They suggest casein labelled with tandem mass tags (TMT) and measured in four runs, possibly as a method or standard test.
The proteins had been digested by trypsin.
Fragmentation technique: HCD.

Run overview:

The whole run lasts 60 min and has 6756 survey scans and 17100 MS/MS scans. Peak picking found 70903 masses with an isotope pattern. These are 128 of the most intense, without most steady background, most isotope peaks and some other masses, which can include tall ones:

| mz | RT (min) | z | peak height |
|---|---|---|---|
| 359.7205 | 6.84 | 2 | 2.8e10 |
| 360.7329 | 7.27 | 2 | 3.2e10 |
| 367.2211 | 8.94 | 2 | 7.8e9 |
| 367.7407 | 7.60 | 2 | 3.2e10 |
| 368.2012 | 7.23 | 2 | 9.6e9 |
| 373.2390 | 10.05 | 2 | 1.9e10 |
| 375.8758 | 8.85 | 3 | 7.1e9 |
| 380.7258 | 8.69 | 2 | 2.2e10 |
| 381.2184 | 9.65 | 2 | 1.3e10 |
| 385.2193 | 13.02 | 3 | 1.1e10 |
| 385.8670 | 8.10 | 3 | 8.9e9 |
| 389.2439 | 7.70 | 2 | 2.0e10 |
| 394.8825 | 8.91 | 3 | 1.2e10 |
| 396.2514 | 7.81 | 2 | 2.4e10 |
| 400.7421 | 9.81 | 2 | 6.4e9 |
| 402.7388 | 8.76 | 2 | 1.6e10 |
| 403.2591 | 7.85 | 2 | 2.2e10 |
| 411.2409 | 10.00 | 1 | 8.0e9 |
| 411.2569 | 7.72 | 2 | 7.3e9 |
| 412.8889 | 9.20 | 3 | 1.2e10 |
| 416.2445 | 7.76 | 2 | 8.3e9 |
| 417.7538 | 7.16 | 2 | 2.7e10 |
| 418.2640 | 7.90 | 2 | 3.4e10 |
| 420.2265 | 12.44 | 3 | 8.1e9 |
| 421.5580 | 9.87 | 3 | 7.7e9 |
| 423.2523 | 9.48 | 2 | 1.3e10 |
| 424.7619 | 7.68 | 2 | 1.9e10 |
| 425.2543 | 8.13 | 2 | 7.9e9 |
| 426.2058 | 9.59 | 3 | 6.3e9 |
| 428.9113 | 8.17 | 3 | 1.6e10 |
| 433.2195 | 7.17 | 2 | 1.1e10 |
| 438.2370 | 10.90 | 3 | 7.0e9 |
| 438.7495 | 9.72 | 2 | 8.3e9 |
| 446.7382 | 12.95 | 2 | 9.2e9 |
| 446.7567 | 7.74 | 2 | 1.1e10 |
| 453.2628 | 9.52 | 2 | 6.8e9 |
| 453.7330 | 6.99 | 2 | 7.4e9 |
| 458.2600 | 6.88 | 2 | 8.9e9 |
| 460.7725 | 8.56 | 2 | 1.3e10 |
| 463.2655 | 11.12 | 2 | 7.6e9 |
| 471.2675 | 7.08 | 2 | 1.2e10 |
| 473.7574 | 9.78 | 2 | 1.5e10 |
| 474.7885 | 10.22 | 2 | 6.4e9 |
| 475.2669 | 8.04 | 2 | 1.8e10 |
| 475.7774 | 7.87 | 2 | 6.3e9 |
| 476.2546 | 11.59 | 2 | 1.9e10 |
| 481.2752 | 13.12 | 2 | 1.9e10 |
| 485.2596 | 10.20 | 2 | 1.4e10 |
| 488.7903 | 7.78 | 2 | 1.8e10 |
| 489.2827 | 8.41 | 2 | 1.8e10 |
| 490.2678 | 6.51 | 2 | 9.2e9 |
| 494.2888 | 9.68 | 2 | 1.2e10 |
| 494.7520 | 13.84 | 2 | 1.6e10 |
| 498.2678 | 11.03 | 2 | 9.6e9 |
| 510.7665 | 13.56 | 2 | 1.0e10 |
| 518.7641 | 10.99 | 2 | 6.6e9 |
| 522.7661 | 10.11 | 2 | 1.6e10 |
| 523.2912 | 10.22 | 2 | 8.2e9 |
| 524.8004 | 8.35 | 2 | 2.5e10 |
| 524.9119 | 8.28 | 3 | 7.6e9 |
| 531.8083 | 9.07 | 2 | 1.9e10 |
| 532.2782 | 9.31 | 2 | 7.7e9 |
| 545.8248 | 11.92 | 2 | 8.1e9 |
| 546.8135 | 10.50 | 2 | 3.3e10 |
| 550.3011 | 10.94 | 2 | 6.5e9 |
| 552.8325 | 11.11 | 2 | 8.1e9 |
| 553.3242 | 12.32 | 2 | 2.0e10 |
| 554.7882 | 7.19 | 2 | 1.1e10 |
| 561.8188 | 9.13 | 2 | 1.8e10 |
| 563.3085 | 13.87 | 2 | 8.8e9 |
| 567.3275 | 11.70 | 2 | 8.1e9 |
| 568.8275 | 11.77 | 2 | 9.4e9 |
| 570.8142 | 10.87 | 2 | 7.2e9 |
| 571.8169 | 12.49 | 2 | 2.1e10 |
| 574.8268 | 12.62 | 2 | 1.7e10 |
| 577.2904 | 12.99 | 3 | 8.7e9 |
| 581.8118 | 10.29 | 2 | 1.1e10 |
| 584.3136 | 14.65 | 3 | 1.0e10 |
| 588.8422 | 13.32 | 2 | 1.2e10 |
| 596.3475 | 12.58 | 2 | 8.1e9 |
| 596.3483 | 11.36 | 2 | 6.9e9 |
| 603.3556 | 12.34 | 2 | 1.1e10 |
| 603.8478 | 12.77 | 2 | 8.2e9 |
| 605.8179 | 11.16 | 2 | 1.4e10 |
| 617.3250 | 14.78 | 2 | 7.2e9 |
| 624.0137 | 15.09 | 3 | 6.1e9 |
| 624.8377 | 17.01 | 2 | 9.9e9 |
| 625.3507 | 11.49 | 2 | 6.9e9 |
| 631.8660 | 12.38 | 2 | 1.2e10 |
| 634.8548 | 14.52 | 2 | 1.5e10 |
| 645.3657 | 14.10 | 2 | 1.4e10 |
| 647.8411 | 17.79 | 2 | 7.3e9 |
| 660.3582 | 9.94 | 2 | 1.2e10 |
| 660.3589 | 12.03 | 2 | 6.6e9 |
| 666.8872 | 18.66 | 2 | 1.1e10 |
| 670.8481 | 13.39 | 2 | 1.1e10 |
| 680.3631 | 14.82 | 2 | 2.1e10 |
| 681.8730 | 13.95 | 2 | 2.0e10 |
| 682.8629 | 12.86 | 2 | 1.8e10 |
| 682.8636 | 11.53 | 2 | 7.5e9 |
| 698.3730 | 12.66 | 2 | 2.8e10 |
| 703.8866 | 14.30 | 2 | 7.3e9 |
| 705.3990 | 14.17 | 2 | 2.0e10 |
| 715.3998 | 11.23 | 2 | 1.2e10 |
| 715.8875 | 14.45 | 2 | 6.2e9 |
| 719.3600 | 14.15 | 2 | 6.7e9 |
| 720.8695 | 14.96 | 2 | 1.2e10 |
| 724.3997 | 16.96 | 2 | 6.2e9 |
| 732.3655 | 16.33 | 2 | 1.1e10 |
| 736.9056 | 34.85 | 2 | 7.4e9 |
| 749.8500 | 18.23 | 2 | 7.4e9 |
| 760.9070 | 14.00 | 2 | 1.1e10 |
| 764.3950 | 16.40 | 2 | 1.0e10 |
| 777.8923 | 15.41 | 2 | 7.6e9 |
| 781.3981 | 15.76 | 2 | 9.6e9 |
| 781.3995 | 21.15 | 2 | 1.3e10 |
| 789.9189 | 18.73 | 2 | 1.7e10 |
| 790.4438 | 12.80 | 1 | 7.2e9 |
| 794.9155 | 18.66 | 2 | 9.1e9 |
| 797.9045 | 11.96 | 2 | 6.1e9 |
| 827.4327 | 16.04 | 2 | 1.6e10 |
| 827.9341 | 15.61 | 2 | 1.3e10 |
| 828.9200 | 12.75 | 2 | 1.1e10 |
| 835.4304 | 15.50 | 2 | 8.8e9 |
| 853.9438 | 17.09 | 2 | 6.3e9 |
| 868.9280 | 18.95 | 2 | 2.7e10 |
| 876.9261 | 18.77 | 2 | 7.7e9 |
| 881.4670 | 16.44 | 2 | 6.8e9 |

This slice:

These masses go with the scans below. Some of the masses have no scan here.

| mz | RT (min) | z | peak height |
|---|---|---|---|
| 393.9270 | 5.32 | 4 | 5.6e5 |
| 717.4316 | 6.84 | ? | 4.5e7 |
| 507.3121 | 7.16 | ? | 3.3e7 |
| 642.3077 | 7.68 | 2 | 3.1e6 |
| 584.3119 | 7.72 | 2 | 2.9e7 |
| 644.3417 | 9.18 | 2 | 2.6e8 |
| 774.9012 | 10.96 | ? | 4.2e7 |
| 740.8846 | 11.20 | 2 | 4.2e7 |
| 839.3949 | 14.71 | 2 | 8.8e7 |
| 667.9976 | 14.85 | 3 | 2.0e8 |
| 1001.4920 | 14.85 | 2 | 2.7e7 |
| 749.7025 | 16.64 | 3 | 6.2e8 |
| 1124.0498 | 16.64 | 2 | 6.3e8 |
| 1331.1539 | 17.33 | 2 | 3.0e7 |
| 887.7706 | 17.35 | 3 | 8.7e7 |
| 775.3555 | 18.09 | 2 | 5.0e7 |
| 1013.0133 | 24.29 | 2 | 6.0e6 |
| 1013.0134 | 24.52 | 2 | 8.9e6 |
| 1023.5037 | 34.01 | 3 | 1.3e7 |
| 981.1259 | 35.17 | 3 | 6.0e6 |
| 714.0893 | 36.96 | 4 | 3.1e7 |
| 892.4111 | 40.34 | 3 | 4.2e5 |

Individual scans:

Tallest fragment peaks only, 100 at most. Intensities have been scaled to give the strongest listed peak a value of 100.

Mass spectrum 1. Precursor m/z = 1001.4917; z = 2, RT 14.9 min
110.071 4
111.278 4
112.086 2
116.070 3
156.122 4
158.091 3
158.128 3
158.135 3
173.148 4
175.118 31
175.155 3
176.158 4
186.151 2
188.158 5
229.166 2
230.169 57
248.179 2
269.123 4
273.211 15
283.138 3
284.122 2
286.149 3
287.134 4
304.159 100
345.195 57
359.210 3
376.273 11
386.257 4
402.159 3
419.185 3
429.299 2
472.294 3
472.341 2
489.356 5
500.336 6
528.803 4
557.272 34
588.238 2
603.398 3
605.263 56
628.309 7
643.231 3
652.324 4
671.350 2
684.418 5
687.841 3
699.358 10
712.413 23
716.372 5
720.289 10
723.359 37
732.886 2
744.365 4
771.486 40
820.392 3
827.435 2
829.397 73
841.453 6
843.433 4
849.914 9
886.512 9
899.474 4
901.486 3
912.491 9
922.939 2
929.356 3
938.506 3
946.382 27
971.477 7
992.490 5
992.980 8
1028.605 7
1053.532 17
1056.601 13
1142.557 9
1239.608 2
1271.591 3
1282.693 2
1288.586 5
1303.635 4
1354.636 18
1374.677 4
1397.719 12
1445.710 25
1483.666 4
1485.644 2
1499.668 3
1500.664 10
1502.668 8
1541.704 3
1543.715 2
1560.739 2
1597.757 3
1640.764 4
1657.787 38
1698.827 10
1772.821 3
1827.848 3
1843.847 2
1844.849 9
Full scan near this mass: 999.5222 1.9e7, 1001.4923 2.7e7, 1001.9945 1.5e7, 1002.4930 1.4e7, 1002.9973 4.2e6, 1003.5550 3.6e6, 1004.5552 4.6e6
Top hit: (+229.16)-DPDAAK(+229.16)PEDWDER (very strong)
Fragment ions: 112.086 is imm R-NH3; 158.091 is y1-NH3; 175.118 is y1; 230.169 is cleaved tag; 284.122 is int(PDA); 286.149 is y2-H2O; 287.134 is y2-NH3; 304.159 is y2; 345.195 is b1; 402.159 is y3-NH3; 419.185 is y3; 429.299 is int(AK(+229.16)); 500.336 is int(AAK(+229.16)); 528.803 is b6++; 557.272 is b3; 588.238 is y4-NH3; 605.263 is y4; 628.309 is b4; 643.231 is int(PEDWD); 652.324 is y8++; 687.841 is y9++; 712.413 is int(PDAAK(+229.16)); 720.289 is y5; 723.359 is y10++; 820.392 is y12-H2O++; 829.397 is y12++; 849.914 is b11++; 929.356 is y7-NH3; 946.382 is y7; 992.490 is p-H2O++; 992.980 is p-NH3++; 1028.605 is a6; 1056.601 is b6; 1282.693 is b8; 1303.635 is y8; 1374.677 is y9; 1397.719 is b9; 1445.710 is y10; 1543.715 is y11-NH3; 1560.739 is y11; 1640.764 is y12-NH3; 1657.787 is y12; 1698.827 is b11

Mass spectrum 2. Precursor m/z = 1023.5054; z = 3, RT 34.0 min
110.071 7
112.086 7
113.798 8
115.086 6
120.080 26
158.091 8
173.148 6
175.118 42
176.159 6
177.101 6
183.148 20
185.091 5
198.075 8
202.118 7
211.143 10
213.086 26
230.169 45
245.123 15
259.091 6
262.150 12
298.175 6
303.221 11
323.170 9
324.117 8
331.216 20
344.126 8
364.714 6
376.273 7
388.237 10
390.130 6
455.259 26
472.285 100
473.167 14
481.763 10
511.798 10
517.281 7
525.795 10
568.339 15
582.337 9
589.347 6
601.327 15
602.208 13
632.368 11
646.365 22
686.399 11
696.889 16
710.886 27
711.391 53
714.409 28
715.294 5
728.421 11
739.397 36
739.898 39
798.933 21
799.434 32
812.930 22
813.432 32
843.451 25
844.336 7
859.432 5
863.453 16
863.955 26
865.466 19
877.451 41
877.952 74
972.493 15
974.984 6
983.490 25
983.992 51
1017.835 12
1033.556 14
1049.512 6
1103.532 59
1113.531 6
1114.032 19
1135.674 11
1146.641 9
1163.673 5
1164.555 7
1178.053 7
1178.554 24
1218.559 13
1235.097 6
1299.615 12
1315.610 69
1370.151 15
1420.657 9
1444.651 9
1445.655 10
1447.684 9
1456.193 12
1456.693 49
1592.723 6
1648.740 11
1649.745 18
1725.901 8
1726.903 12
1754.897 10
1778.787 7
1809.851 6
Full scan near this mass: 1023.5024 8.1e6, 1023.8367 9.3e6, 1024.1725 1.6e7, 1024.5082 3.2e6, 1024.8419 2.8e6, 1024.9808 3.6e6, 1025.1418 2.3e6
Top hit: (+229.16)-TGPSRPGPAIQEGFEPDMEELEPISR (very strong)
Fragment ions: 112.086 is imm R-NH3; 120.080 is imm F; 158.091 is y1-NH3; 175.118 is y1; 183.148 is int(PI-CO); 185.091 is int(PS); 211.143 is int(PI); 213.086 is int(PD); 230.169 is cleaved tag; 245.123 is y2-NH3; 259.091 is int(EE); 262.150 is y2; 298.175 is int(PIS); 303.221 is a1; 323.170 is int(PGPA); 331.216 is b1; 344.126 is int(PDM); 364.714 is b5++; 388.237 is b2; 390.130 is int(MEE); 455.259 is y4-NH3; 472.285 is y4; 473.167 is int(EPDM); 481.763 is b8-NH3++; 517.281 is b9-NH3++; 525.795 is b9++; 582.337 is b10++; 601.327 is y5; 602.208 is int(PDMEE); 646.365 is b11++; 710.886 is b12++; 711.391 is b5-NH3; 714.409 is y6; 715.294 is int(PDMEEL); 728.421 is b5; 739.397 is b13++; 739.898 is b13++ iso1; 812.930 is b14++; 813.432 is b14++ iso1; 843.451 is y7; 865.466 is b7-NH3; 877.451 is b15++; 877.952 is b15++ iso1; 972.493 is y8; 974.984 is b17-NH3++; 983.490 is b17++; 983.992 is b17++ iso1; 1017.835 is p-NH3+++; 1033.556 is b9-NH3; 1103.532 is y9; 1113.531 is b19++; 1135.674 is a10; 1146.641 is b10-NH3; 1163.673 is b10; 1178.053 is b20++; 1218.559 is y10; 1315.610 is y11; 1444.651 is y12; 1445.655 is y12 iso1; 1648.740 is y14; 1649.745 is y14 iso1

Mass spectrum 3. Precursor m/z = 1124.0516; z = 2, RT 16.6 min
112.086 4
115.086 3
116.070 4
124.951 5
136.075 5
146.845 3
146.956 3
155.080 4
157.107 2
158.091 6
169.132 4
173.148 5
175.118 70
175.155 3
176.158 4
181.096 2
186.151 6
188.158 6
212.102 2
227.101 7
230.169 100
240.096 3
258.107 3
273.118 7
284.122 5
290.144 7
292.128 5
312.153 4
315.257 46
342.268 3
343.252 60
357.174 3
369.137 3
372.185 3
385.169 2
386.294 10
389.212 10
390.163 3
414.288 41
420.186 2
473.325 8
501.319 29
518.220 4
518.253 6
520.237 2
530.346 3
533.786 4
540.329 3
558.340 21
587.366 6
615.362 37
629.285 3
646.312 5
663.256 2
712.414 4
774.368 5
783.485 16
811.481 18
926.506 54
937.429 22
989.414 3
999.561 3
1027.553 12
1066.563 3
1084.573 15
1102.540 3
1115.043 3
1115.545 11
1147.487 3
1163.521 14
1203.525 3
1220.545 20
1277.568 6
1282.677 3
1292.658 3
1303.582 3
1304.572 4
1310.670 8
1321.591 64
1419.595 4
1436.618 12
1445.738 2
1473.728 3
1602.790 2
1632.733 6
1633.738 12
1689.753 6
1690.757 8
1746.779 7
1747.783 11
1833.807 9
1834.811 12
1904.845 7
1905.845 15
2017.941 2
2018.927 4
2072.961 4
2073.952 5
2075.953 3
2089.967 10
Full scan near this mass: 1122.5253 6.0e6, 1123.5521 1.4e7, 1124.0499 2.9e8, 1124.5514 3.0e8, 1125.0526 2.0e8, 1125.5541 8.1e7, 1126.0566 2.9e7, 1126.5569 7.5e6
Top hit: (+229.16)-LASGGPVDTGPEYQQEVDR (very strong)
Fragment ions: 112.086 is imm R-NH3; 136.075 is imm Y; 155.080 is int(GP); 157.107 is y1-H2O; 158.091 is y1-NH3; 175.118 is y1; 212.102 is int(GGP); 227.101 is int(PE); 230.169 is cleaved tag; 240.096 is int(QE-H2O); 258.107 is int(QE); 273.118 is y2-NH3; 284.122 is int(GPE); 290.144 is y2; 292.128 is int(YQ); 312.153 is int(PVD); 315.257 is a1; 343.252 is b1; 357.174 is int(QEV); 372.185 is y3-NH3; 385.169 is int(TGPE); 386.294 is a2; 389.212 is y3; 390.163 is int(PEY); 414.288 is b2; 420.186 is int(YQQ); 473.325 is a3; 501.319 is b3; 518.220 is int(PEYQ); 518.253 is y4; 530.346 is a4; 540.329 is b4-H2O; 558.340 is b4; 587.366 is a5; 615.362 is b5; 629.285 is y5-NH3; 646.312 is y5; 712.414 is b6; 774.368 is y6; 783.485 is a7; 811.481 is b7; 926.506 is b8; 937.429 is y7; 999.561 is a9; 1027.553 is b9; 1066.563 is b10-H2O; 1084.573 is b10; 1115.043 is p-H2O++; 1115.545 is p-NH3++; 1163.521 is y9; 1203.525 is y10-NH3; 1220.545 is y10; 1282.677 is a12; 1292.658 is b12-H2O; 1303.582 is y11-H2O; 1304.572 is y11-NH3; 1310.670 is b12; 1321.591 is y11; 1419.595 is y12-NH3; 1436.618 is y12; 1445.738 is a13; 1473.728 is b13; 1632.733 is y14; 1633.738 is y14 iso1; 1689.753 is y15; 1690.757 is y15 iso1; 1746.779 is y16; 1747.783 is y16 iso1; 1833.807 is y17; 1834.811 is y17 iso1; 1904.845 is y18; 1905.845 is y18 iso1

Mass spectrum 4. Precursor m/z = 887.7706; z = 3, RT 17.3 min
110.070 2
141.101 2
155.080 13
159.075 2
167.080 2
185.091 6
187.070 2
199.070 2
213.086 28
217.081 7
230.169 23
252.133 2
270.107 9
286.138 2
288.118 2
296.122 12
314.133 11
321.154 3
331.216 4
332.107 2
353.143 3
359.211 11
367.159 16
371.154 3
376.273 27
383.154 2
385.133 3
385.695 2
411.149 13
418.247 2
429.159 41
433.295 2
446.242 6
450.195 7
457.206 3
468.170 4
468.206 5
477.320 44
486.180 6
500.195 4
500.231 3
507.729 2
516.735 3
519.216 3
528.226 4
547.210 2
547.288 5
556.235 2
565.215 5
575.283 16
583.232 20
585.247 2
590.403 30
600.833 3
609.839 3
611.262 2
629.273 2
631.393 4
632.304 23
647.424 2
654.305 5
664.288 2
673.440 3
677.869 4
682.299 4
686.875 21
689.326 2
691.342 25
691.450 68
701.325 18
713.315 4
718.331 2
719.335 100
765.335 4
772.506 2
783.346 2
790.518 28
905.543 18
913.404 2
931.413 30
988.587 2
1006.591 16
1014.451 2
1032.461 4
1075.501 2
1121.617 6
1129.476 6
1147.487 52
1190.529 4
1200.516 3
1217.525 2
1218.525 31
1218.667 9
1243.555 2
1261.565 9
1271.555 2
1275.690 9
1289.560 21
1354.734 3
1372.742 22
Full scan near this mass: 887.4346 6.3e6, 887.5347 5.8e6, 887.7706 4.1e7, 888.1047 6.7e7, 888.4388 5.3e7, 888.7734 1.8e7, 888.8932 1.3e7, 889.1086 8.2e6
Top hit: (+229.16)-ESEGSPDTDAAPGPDTDVTLTK(+229.16) (very strong)
Fragment ions: 155.080 is int(PG); 159.075 is int(EG-CO); 167.080 is int(SP-H2O); 185.091 is int(SP); 187.070 is int(EG); 199.070 is int(SE-H2O); 213.086 is int(PD); 217.081 is int(SE); 230.169 is cleaved tag; 252.133 is int(PGP); 270.107 is int(GPD); 288.118 is int(TDA); 296.122 is int(PDT-H2O); 314.133 is int(PDT); 331.216 is a1; 332.107 is int(DTD); 359.211 is b1; 367.159 is int(PGPD); 371.154 is int(EGSP); 376.273 is y1; 418.247 is a2; 429.159 is int(PDTD); 446.242 is b2; 468.206 is int(PGPDT); 477.320 is y2; 500.195 is int(PDTDA); 528.226 is int(PDTDV); 547.288 is a3; 575.283 is b3; 583.232 is int(PGPDTD); 590.403 is y3; 600.833 is y9-H2O++; 609.839 is y9++; 629.273 is int(PDTDVT); 632.304 is b4; 673.440 is y4-H2O; 677.869 is y11-H2O++; 686.875 is y11++; 691.342 is a5; 691.450 is y4; 701.325 is b5-H2O; 719.335 is b5; 772.506 is y5-H2O; 790.518 is y5; 905.543 is y6; 913.404 is b7-H2O; 931.413 is b7; 988.587 is y7-H2O; 1006.591 is y7; 1014.451 is b8-H2O; 1032.461 is b8; 1121.617 is y8; 1129.476 is b9-H2O; 1147.487 is b9; 1190.529 is a10; 1200.516 is b10-H2O; 1218.525 is b10; 1218.667 is y9; 1261.565 is a11; 1271.555 is b11-H2O; 1275.690 is y10; 1289.560 is b11; 1354.734 is y11-H2O; 1372.742 is y11

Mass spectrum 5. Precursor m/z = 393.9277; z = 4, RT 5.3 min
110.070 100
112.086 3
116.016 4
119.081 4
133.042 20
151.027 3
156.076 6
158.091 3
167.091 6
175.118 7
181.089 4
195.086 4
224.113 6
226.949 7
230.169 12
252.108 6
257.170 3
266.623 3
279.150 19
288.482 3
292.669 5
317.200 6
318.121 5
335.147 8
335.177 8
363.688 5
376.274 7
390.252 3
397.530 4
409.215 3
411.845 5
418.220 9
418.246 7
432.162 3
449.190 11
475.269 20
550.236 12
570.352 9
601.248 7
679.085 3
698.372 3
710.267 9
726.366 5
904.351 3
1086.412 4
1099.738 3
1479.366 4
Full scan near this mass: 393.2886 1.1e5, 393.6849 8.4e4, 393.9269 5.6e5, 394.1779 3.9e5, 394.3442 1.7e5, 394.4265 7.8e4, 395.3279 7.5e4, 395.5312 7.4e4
Top hit: (+229.16)-STGHGGHC(+57.02)TNC(+57.02)R (very strong)
Fragment ions: 110.070 is imm H; 112.086 is imm R-NH3; 133.042 is imm C(cam); 158.091 is y1-NH3; 167.091 is int(GH-CO); 175.118 is y1; 195.086 is int(GH); 230.169 is cleaved tag; 252.108 is int(GHG); 288.482 is b7+++; 317.200 is b1; 318.121 is y2-NH3; 335.147 is y2; 335.177 is b5++; 363.688 is b6++; 390.252 is a2; 418.246 is b2; 432.162 is y3-NH3; 449.190 is y3; 475.269 is b3; 550.236 is y4; 698.372 is a6; 710.267 is y5; 726.366 is b6; 904.351 is y7

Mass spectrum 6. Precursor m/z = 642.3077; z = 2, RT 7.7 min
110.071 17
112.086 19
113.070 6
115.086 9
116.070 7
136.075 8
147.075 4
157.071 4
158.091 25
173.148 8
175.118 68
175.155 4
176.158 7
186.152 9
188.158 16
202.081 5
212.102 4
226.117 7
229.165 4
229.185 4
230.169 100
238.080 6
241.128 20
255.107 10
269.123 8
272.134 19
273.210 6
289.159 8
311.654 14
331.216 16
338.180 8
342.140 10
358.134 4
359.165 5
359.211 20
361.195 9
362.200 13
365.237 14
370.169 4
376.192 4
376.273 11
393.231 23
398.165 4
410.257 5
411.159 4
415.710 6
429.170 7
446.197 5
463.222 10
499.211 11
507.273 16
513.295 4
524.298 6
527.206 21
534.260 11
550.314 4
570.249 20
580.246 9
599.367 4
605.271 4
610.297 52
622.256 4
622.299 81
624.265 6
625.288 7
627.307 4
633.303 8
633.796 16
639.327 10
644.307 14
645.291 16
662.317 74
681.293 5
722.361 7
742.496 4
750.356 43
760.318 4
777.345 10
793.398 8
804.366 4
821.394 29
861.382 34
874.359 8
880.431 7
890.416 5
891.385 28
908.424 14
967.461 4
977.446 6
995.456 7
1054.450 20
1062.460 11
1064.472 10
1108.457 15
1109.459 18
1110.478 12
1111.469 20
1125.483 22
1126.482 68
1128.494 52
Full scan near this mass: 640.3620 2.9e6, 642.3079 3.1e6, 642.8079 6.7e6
Top hit: (+229.16)-YNDQASSNR (very strong)
Fragment ions: 112.086 is imm R-NH3; 136.075 is imm Y; 158.091 is y1-NH3; 175.118 is y1; 230.169 is cleaved tag; 272.134 is y2-NH3; 289.159 is y2; 358.134 is int(NDQ); 359.165 is y3-NH3; 365.237 is a1; 376.192 is y3; 393.231 is b1; 429.170 is int(NDQA); 446.197 is y8++; 463.222 is y4; 507.273 is b2; 534.260 is y5; 605.271 is b3-NH3; 622.299 is b3; 633.303 is p-H2O++; 633.796 is p-NH3++; 644.307 is y6-H2O; 645.291 is y6-NH3; 662.317 is y6; 722.361 is a4; 750.356 is b4; 760.318 is y7-NH3; 777.345 is y7; 793.398 is a5; 804.366 is b5-NH3; 821.394 is b5; 874.359 is y8-NH3; 880.431 is a6; 890.416 is b6-H2O; 891.385 is y8; 908.424 is b6; 967.461 is a7; 977.446 is b7-H2O; 995.456 is b7

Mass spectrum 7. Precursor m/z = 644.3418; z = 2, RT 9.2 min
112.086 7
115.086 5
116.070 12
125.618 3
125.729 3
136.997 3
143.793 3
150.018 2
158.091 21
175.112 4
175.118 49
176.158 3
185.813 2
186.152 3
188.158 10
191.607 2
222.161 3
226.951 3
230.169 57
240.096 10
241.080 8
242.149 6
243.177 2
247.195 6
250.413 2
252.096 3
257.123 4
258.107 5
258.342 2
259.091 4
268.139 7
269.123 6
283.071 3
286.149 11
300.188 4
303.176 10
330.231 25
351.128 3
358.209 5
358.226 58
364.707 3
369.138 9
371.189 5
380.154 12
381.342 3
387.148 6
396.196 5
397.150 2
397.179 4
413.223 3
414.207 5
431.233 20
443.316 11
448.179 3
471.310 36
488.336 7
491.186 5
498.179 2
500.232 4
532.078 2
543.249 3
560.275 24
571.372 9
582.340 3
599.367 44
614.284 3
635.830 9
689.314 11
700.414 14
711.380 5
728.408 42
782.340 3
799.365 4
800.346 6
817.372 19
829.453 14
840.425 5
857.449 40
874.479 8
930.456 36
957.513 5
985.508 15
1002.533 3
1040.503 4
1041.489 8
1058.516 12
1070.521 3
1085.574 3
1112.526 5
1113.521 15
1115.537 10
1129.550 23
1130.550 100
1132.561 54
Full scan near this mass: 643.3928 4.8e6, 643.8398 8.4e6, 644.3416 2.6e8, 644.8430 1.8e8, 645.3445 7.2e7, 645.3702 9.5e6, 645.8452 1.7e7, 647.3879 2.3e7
Top hit: (+229.16)-QLQEEQQR (very strong)
Fragment ions: 112.086 is imm R-NH3; 158.091 is y1-NH3; 175.118 is y1; 230.169 is cleaved tag; 240.096 is int(QE-H2O); 241.080 is int(EE-H2O); 242.149 is int(LQ); 257.123 is int(QQ); 258.107 is int(QE); 259.091 is int(EE); 286.149 is y2-NH3; 303.176 is y2; 330.231 is a1; 358.226 is b1; 369.138 is int(QEE-H2O); 371.189 is int(LQE); 387.148 is int(QEE); 413.223 is y3-H2O; 414.207 is y3-NH3; 431.233 is y3; 443.316 is a2; 471.310 is b2; 500.232 is int(LQEE); 543.249 is y4-NH3; 560.275 is y4; 571.372 is a3; 582.340 is b3-NH3; 599.367 is b3; 635.830 is p-NH3++; 689.314 is y5; 700.414 is a4; 711.380 is b4-NH3; 728.408 is b4; 799.365 is y6-H2O; 800.346 is y6-NH3; 817.372 is y6; 829.453 is a5; 840.425 is b5-NH3; 857.449 is b5; 930.456 is y7; 957.513 is a6; 985.508 is b6

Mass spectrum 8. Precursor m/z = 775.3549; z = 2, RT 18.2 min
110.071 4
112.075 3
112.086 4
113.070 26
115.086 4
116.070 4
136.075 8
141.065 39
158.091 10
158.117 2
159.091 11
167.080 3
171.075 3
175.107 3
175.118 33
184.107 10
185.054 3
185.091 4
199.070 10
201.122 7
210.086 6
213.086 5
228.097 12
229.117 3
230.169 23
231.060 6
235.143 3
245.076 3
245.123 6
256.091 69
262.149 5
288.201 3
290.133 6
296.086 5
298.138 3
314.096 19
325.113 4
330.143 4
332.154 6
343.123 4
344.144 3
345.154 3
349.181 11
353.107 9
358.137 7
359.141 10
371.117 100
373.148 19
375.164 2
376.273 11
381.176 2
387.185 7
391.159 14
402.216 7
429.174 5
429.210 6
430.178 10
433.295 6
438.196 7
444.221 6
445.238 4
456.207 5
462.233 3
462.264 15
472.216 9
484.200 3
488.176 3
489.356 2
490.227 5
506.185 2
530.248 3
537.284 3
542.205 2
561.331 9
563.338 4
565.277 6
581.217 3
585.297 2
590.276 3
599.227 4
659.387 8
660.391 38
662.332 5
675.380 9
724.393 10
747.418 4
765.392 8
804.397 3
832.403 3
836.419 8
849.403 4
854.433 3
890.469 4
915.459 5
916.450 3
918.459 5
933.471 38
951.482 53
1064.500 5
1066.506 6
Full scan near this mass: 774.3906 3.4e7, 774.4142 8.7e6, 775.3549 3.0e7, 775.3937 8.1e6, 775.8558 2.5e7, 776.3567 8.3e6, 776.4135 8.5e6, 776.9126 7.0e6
Top hit: none found

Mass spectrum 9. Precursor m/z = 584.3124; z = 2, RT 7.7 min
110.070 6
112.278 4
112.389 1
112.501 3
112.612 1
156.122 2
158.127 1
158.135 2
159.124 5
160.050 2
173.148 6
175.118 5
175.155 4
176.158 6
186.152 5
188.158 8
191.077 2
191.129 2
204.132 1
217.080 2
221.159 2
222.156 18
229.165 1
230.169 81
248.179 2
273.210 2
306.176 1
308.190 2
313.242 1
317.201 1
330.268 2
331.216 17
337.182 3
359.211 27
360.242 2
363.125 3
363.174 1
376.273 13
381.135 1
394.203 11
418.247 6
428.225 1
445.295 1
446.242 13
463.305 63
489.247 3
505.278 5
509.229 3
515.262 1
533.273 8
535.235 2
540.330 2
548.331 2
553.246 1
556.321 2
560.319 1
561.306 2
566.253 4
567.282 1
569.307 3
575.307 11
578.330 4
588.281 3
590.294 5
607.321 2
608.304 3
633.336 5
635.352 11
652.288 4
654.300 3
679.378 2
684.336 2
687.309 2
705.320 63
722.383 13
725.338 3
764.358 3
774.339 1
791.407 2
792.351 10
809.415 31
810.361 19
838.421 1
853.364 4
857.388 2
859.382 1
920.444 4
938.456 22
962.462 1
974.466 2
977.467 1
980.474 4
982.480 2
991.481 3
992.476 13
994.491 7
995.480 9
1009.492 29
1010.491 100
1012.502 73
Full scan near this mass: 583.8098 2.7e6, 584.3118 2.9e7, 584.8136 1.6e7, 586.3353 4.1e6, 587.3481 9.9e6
Top hit: (+229.16)-ESSGDSK(+229.16) (very strong)
Fragment ions: 230.169 is cleaved tag; 331.216 is a1; 359.211 is b1; 376.273 is y1; 418.247 is a2; 445.295 is y2-H2O; 446.242 is b2; 463.305 is y2; 505.278 is a3; 515.262 is b3-H2O; 533.273 is b3; 560.319 is y3-H2O; 561.306 is y3-NH3; 575.307 is p-H2O++; 578.330 is y3; 590.294 is b4; 635.352 is y4; 687.309 is b5-H2O; 705.320 is b5; 722.383 is y5; 764.358 is a6; 774.339 is b6-H2O; 791.407 is y6-H2O; 792.351 is b6; 809.415 is y6

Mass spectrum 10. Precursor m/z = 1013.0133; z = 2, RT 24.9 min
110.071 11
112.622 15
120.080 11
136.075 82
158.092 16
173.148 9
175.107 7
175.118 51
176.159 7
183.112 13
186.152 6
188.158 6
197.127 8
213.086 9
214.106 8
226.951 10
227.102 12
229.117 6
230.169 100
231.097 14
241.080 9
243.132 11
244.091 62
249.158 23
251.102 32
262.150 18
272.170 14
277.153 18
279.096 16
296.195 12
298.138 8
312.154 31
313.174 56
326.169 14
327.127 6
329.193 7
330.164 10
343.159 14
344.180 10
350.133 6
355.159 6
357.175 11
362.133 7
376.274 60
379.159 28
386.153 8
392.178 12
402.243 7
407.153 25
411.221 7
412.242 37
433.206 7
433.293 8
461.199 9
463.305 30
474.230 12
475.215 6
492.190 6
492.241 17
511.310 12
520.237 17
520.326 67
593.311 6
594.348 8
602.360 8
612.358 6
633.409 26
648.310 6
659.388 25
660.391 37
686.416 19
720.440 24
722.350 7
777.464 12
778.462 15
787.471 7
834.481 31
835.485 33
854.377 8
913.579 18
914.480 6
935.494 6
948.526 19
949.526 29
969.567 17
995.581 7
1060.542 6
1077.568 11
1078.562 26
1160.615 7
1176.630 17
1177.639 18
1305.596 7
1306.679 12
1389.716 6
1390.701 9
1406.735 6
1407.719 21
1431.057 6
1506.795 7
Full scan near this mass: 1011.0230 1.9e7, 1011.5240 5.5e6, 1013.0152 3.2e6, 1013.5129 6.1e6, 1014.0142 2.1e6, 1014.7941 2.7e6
Top hit: GADYLVTEVENGGSLGSK(+229.16) (very strong)
Fragment ions: 136.075 is imm Y; 230.169 is cleaved tag; 244.091 is b3; 312.154 is int(VTE-H2O); 330.164 is int(VTE); 343.159 is int(VEN); 350.133 is int(ADY); 376.274 is y1; 379.159 is a4; 392.178 is int(DYL); 407.153 is b4; 463.305 is y2; 492.241 is a5; 520.237 is b5; 520.326 is y3; 633.409 is y4; 720.440 is y5; 777.464 is y6; 834.481 is y7; 835.485 is y7 iso1; 948.526 is y8; 1060.542 is y9-NH3; 1077.568 is y9; 1176.630 is y10; 1177.639 is y10 iso1; 1305.596 is b13; 1406.735 is y12

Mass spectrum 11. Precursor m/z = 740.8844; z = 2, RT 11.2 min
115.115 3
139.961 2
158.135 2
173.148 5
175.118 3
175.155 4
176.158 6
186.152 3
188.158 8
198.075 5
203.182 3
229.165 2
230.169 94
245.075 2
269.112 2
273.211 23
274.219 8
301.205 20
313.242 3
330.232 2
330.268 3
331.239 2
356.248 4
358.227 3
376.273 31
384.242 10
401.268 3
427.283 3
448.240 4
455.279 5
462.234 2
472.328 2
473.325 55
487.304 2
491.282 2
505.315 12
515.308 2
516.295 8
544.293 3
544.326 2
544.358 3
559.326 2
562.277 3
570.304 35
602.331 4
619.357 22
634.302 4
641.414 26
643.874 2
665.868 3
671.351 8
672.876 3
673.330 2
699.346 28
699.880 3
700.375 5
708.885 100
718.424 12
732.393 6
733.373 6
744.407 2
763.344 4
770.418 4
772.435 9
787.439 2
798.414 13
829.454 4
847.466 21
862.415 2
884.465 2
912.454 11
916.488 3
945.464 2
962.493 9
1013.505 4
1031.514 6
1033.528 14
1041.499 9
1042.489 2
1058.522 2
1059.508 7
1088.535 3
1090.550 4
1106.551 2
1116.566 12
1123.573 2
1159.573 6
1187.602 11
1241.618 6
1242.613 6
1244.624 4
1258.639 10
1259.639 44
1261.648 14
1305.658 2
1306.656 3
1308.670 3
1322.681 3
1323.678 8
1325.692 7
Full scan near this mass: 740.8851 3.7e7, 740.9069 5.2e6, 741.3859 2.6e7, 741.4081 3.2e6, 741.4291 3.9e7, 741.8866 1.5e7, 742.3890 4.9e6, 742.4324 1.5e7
Top hit: (+229.16)-AM(+15.99)ADEVNEK(+229.16) (very strong)
Fragment ions: 230.169 is cleaved tag; 273.211 is a1; 301.205 is b1; 376.273 is y1; 384.242 is b2-CH4SO; 448.240 is b2; 455.279 is b3-CH4SO; 487.304 is y2-H2O; 491.282 is a3; 505.315 is y2; 570.304 is b4-CH4SO; 602.331 is y3-NH3; 619.357 is y3; 634.302 is b4; 699.346 is b5-CH4SO; 708.885 is p-CH4SO++; 718.424 is y4; 763.344 is b5; 798.414 is b6-CH4SO; 829.454 is y5-H2O; 847.466 is y5; 862.415 is b6; 912.454 is b7-CH4SO; 945.464 is y6-NH3; 962.493 is y6; 1033.528 is y7; 1041.499 is b8-CH4SO; 1116.566 is y8-CH4SO

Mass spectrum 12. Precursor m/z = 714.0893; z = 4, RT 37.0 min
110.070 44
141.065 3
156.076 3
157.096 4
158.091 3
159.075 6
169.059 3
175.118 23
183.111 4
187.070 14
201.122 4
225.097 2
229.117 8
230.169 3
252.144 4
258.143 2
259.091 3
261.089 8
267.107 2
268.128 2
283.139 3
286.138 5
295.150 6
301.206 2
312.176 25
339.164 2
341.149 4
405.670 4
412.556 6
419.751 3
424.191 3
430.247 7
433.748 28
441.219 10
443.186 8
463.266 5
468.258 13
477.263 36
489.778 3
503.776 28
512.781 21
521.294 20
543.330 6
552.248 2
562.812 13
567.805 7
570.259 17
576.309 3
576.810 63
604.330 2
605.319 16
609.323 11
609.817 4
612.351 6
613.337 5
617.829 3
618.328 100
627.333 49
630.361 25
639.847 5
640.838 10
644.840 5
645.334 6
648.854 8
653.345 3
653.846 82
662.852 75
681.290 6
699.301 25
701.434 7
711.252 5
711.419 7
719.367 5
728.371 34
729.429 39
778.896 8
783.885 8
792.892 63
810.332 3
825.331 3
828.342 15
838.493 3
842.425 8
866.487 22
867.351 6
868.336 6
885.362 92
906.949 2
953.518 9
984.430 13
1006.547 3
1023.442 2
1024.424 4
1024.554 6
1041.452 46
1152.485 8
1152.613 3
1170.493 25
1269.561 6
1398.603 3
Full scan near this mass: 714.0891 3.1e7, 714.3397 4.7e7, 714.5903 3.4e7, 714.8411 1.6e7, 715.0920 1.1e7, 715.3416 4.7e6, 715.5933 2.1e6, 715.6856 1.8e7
Top hit: not identified

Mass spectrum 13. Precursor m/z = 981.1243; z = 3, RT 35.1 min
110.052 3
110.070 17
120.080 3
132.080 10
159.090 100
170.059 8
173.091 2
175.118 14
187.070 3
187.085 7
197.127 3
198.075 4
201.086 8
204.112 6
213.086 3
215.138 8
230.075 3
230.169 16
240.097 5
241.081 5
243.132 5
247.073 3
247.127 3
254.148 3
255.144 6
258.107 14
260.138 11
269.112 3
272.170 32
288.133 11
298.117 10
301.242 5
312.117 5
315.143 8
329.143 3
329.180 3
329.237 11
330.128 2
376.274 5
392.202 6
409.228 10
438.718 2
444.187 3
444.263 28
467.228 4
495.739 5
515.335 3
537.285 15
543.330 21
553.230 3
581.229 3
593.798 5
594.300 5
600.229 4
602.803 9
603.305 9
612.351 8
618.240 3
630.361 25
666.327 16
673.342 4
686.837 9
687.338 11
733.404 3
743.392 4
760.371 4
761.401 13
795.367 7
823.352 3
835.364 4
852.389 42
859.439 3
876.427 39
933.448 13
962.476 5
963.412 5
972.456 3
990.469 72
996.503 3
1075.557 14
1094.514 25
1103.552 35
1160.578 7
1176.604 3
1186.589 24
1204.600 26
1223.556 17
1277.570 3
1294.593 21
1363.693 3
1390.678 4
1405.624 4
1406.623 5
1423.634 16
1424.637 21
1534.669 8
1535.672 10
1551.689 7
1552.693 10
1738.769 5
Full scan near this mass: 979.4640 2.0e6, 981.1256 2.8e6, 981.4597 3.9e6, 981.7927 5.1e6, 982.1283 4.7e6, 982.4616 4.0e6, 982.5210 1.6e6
Top hit: (+229.16)-VDVSMDGGLTWQEAELEGEEQHPR (very strong)
Fragment ions: 110.070 is imm H; 159.090 is imm W; 173.091 is int(EA-CO); 175.118 is y1; 187.070 is int(EG); 197.127 is int(LT-H2O); 201.086 is int(EA); 215.138 is int(LT); 230.075 is int(DGG); 230.169 is cleaved tag; 240.097 is int(QE-H2O); 243.132 is int(EL); 247.073 is int(MD); 255.144 is y2-NH3; 258.107 is int(QE); 260.138 is int(TW-CO); 272.170 is y2; 288.133 is int(TW); 301.242 is a1; 312.117 is int(EAE-H2O); 315.143 is int(WQ); 329.143 is int(QEA); 329.180 is int(GGLT); 329.237 is b1; 330.128 is int(EAE); 392.202 is y3-NH3; 409.228 is y3; 444.187 is int(WQE); 444.263 is b2; 515.335 is a3; 537.285 is y4; 543.330 is b3; 612.351 is b4-H2O; 630.361 is b4; 666.327 is y5; 733.404 is a5; 743.392 is b5-H2O; 761.401 is b5; 795.367 is y6; 835.364 is y7-NH3; 852.389 is y7; 876.427 is b6; 933.448 is b7; 962.476 is a8; 963.412 is y8-H2O; 972.456 is b8-H2O; 990.469 is b8; 1075.557 is a9; 1094.514 is y9; 1103.552 is b9; 1176.604 is a10; 1186.589 is b10-H2O; 1204.600 is b10; 1223.556 is y10; 1277.570 is y11-NH3; 1294.593 is y11; 1390.678 is b11; 1405.624 is y12-H2O; 1406.623 is y12-H2O iso1; 1423.634 is y12; 1424.637 is y12 iso1; 1534.669 is y13-NH3; 1535.672 is y13-NH3 iso1; 1551.689 is y13; 1552.693 is y13 iso1

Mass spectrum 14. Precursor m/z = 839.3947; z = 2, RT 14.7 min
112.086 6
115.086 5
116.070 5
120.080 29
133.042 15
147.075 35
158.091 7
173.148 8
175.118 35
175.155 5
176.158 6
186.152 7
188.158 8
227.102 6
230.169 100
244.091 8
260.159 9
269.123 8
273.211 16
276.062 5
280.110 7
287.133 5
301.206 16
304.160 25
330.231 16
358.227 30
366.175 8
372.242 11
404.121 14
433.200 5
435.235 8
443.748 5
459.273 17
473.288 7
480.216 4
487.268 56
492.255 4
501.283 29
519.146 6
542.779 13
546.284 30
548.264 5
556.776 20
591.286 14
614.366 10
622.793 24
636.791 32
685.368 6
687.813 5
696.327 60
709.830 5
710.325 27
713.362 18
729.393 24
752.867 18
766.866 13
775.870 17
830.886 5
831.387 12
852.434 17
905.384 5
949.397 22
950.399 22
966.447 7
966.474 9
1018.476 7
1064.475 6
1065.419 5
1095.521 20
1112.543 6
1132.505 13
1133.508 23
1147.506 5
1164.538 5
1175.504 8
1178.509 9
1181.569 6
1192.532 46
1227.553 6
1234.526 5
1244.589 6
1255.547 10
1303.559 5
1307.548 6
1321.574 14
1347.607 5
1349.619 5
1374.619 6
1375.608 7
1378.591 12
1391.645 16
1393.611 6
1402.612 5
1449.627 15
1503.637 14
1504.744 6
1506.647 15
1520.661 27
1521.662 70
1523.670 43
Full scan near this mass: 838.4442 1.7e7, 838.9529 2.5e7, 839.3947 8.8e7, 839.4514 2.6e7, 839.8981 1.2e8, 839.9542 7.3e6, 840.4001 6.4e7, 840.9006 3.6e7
Top hit: (+229.16)-AAEIDC(+57.02)QDIEER (moderate); or (+229.16)-AAEIDC(+57.02)QDLEER (very weak)
Mass alone cannot separate the I and L versions.
Fragment ions for the leading candidate: 112.086 is imm R-NH3; 133.042 is imm C(cam); 158.091 is y1-NH3; 175.118 is y1; 230.169 is cleaved tag; 273.211 is a1; 287.133 is y2-NH3; 301.206 is b1; 304.160 is y2; 372.242 is b2; 433.200 is y3; 473.288 is a3; 501.283 is b3; 546.284 is y4; 614.366 is b4; 729.393 is b5; 830.886 is p-NH3++; 949.397 is y7; 950.399 is y7 iso1; 1132.505 is b8; 1374.619 is b10

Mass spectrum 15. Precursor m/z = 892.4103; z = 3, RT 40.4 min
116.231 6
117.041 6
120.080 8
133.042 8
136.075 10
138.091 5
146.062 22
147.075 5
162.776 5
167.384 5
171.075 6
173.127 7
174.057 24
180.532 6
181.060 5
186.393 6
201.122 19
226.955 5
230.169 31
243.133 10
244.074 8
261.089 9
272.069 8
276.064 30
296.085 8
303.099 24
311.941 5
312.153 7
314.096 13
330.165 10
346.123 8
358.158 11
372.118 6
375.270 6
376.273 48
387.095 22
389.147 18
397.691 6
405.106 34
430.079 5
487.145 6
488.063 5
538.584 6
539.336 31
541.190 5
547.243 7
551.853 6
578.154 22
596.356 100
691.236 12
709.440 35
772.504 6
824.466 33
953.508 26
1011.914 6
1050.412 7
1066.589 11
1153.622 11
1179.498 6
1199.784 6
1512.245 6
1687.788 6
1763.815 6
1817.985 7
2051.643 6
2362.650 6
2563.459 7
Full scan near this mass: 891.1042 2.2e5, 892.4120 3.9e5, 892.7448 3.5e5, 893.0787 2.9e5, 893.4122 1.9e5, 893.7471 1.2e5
Top hit: (+42.01)-MEC(+57.02)DLMETDILESLEDLGYK(+229.16) (very strong)
Fragment ions: 133.042 is imm C(cam); 136.075 is imm Y; 146.062 is a1; 173.127 is int(SL-CO); 174.057 is b1; 201.122 is int(SL); 230.169 is cleaved tag; 243.133 is int(LE); 261.089 is int(ME); 276.064 is int(C(+57.02)D); 303.099 is b2; 312.153 is int(TDI-H2O); 330.165 is int(TDI); 346.123 is int(ETD); 358.158 is int(LED); 376.273 is y1; 387.095 is int(EC(+57.02)D-H2O); 389.147 is int(C(+57.02)DL); 405.106 is int(EC(+57.02)D); 539.336 is y2; 578.154 is b4; 596.356 is y3; 691.236 is b5; 709.440 is y4; 824.466 is y5; 953.508 is y6; 1066.589 is y7; 1153.622 is y8

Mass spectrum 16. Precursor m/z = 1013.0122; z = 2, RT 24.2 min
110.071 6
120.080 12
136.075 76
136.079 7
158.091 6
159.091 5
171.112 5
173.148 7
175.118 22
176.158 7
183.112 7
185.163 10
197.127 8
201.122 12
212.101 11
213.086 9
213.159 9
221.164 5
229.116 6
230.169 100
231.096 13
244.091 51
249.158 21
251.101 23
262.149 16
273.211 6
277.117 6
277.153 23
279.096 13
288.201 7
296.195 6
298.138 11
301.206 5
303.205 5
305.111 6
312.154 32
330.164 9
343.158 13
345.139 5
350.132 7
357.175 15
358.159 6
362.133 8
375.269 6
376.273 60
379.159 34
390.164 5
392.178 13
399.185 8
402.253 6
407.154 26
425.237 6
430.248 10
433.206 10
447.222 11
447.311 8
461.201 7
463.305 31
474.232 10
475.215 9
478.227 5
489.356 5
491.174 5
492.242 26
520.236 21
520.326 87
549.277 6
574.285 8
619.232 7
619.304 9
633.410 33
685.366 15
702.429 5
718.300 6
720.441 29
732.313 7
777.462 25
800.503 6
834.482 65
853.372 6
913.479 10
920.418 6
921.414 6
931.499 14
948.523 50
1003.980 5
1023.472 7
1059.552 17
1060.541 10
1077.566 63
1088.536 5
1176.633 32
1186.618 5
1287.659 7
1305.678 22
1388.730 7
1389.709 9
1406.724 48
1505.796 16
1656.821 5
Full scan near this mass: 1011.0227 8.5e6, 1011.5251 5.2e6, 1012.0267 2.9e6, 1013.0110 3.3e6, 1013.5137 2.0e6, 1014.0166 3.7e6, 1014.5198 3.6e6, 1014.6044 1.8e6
The same precursor as scan 10. Recurring here: that scan's y4, y5, y6, y7, y8, y9, y10 and y12.
Top hit: GADYLVTEVENGGSLGSK(+229.16) (very strong)
Fragment ions: 136.075 is imm Y; 171.112 is int(LG); 183.112 is int(VT-H2O); 185.163 is int(LV-CO); 201.122 is int(VT); 213.086 is int(TE-H2O); 213.159 is int(LV); 229.116 is int(EV); 230.169 is cleaved tag; 231.096 is int(TE); 244.091 is b3; 249.158 is int(YL-CO); 251.101 is int(DY-CO); 277.153 is int(YL); 279.096 is int(DY); 312.154 is int(VTE-H2O); 330.164 is int(VTE); 343.158 is int(VEN); 350.132 is int(ADY); 358.159 is int(EVE); 376.273 is y1; 379.159 is a4; 392.178 is int(DYL); 407.154 is b4; 463.305 is y2; 492.242 is a5; 520.236 is b5; 520.326 is y3; 619.304 is b6; 633.410 is y4; 702.429 is y5-H2O; 720.441 is y5; 777.462 is y6; 834.482 is y7; 931.499 is y8-NH3; 948.523 is y8; 1059.552 is y9-H2O; 1060.541 is y9-NH3; 1077.566 is y9; 1176.633 is y10; 1287.659 is y11-H2O; 1305.678 is y11; 1389.709 is y12-NH3; 1406.724 is y12; 1505.796 is y13

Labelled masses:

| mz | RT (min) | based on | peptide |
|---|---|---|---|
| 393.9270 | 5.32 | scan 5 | (+229.16)-STGHGGHC(+57.02)TNC(+57.02)R |
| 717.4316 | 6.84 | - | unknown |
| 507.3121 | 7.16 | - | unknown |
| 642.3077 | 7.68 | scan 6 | (+229.16)-YNDQASSNR |
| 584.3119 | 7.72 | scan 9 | (+229.16)-ESSGDSK(+229.16) |
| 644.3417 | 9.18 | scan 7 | (+229.16)-QLQEEQQR |
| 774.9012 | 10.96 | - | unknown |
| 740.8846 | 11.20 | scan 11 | (+229.16)-AM(+15.99)ADEVNEK(+229.16) |
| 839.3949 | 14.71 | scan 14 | (+229.16)-AAEIDC(+57.02)QDIEER (I or L uncertain) |
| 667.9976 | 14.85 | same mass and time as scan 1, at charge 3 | (+229.16)-DPDAAK(+229.16)PEDWDER |
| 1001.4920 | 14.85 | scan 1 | (+229.16)-DPDAAK(+229.16)PEDWDER |
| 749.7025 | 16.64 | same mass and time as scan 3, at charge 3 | (+229.16)-LASGGPVDTGPEYQQEVDR |
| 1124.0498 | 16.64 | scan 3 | (+229.16)-LASGGPVDTGPEYQQEVDR |
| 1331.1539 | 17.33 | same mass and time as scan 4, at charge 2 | (+229.16)-ESEGSPDTDAAPGPDTDVTLTK(+229.16) |
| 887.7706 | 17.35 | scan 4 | (+229.16)-ESEGSPDTDAAPGPDTDVTLTK(+229.16) |
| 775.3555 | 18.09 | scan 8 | unknown |
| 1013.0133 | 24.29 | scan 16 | GADYLVTEVENGGSLGSK(+229.16) |
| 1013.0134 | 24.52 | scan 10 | GADYLVTEVENGGSLGSK(+229.16) |
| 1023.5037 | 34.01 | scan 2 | (+229.16)-TGPSRPGPAIQEGFEPDMEELEPISR |
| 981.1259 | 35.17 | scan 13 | (+229.16)-VDVSMDGGLTWQEAELEGEEQHPR |
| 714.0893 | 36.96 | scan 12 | unknown |
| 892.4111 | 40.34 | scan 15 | (+42.01)-MEC(+57.02)DLMETDILESLEDLGYK(+229.16) |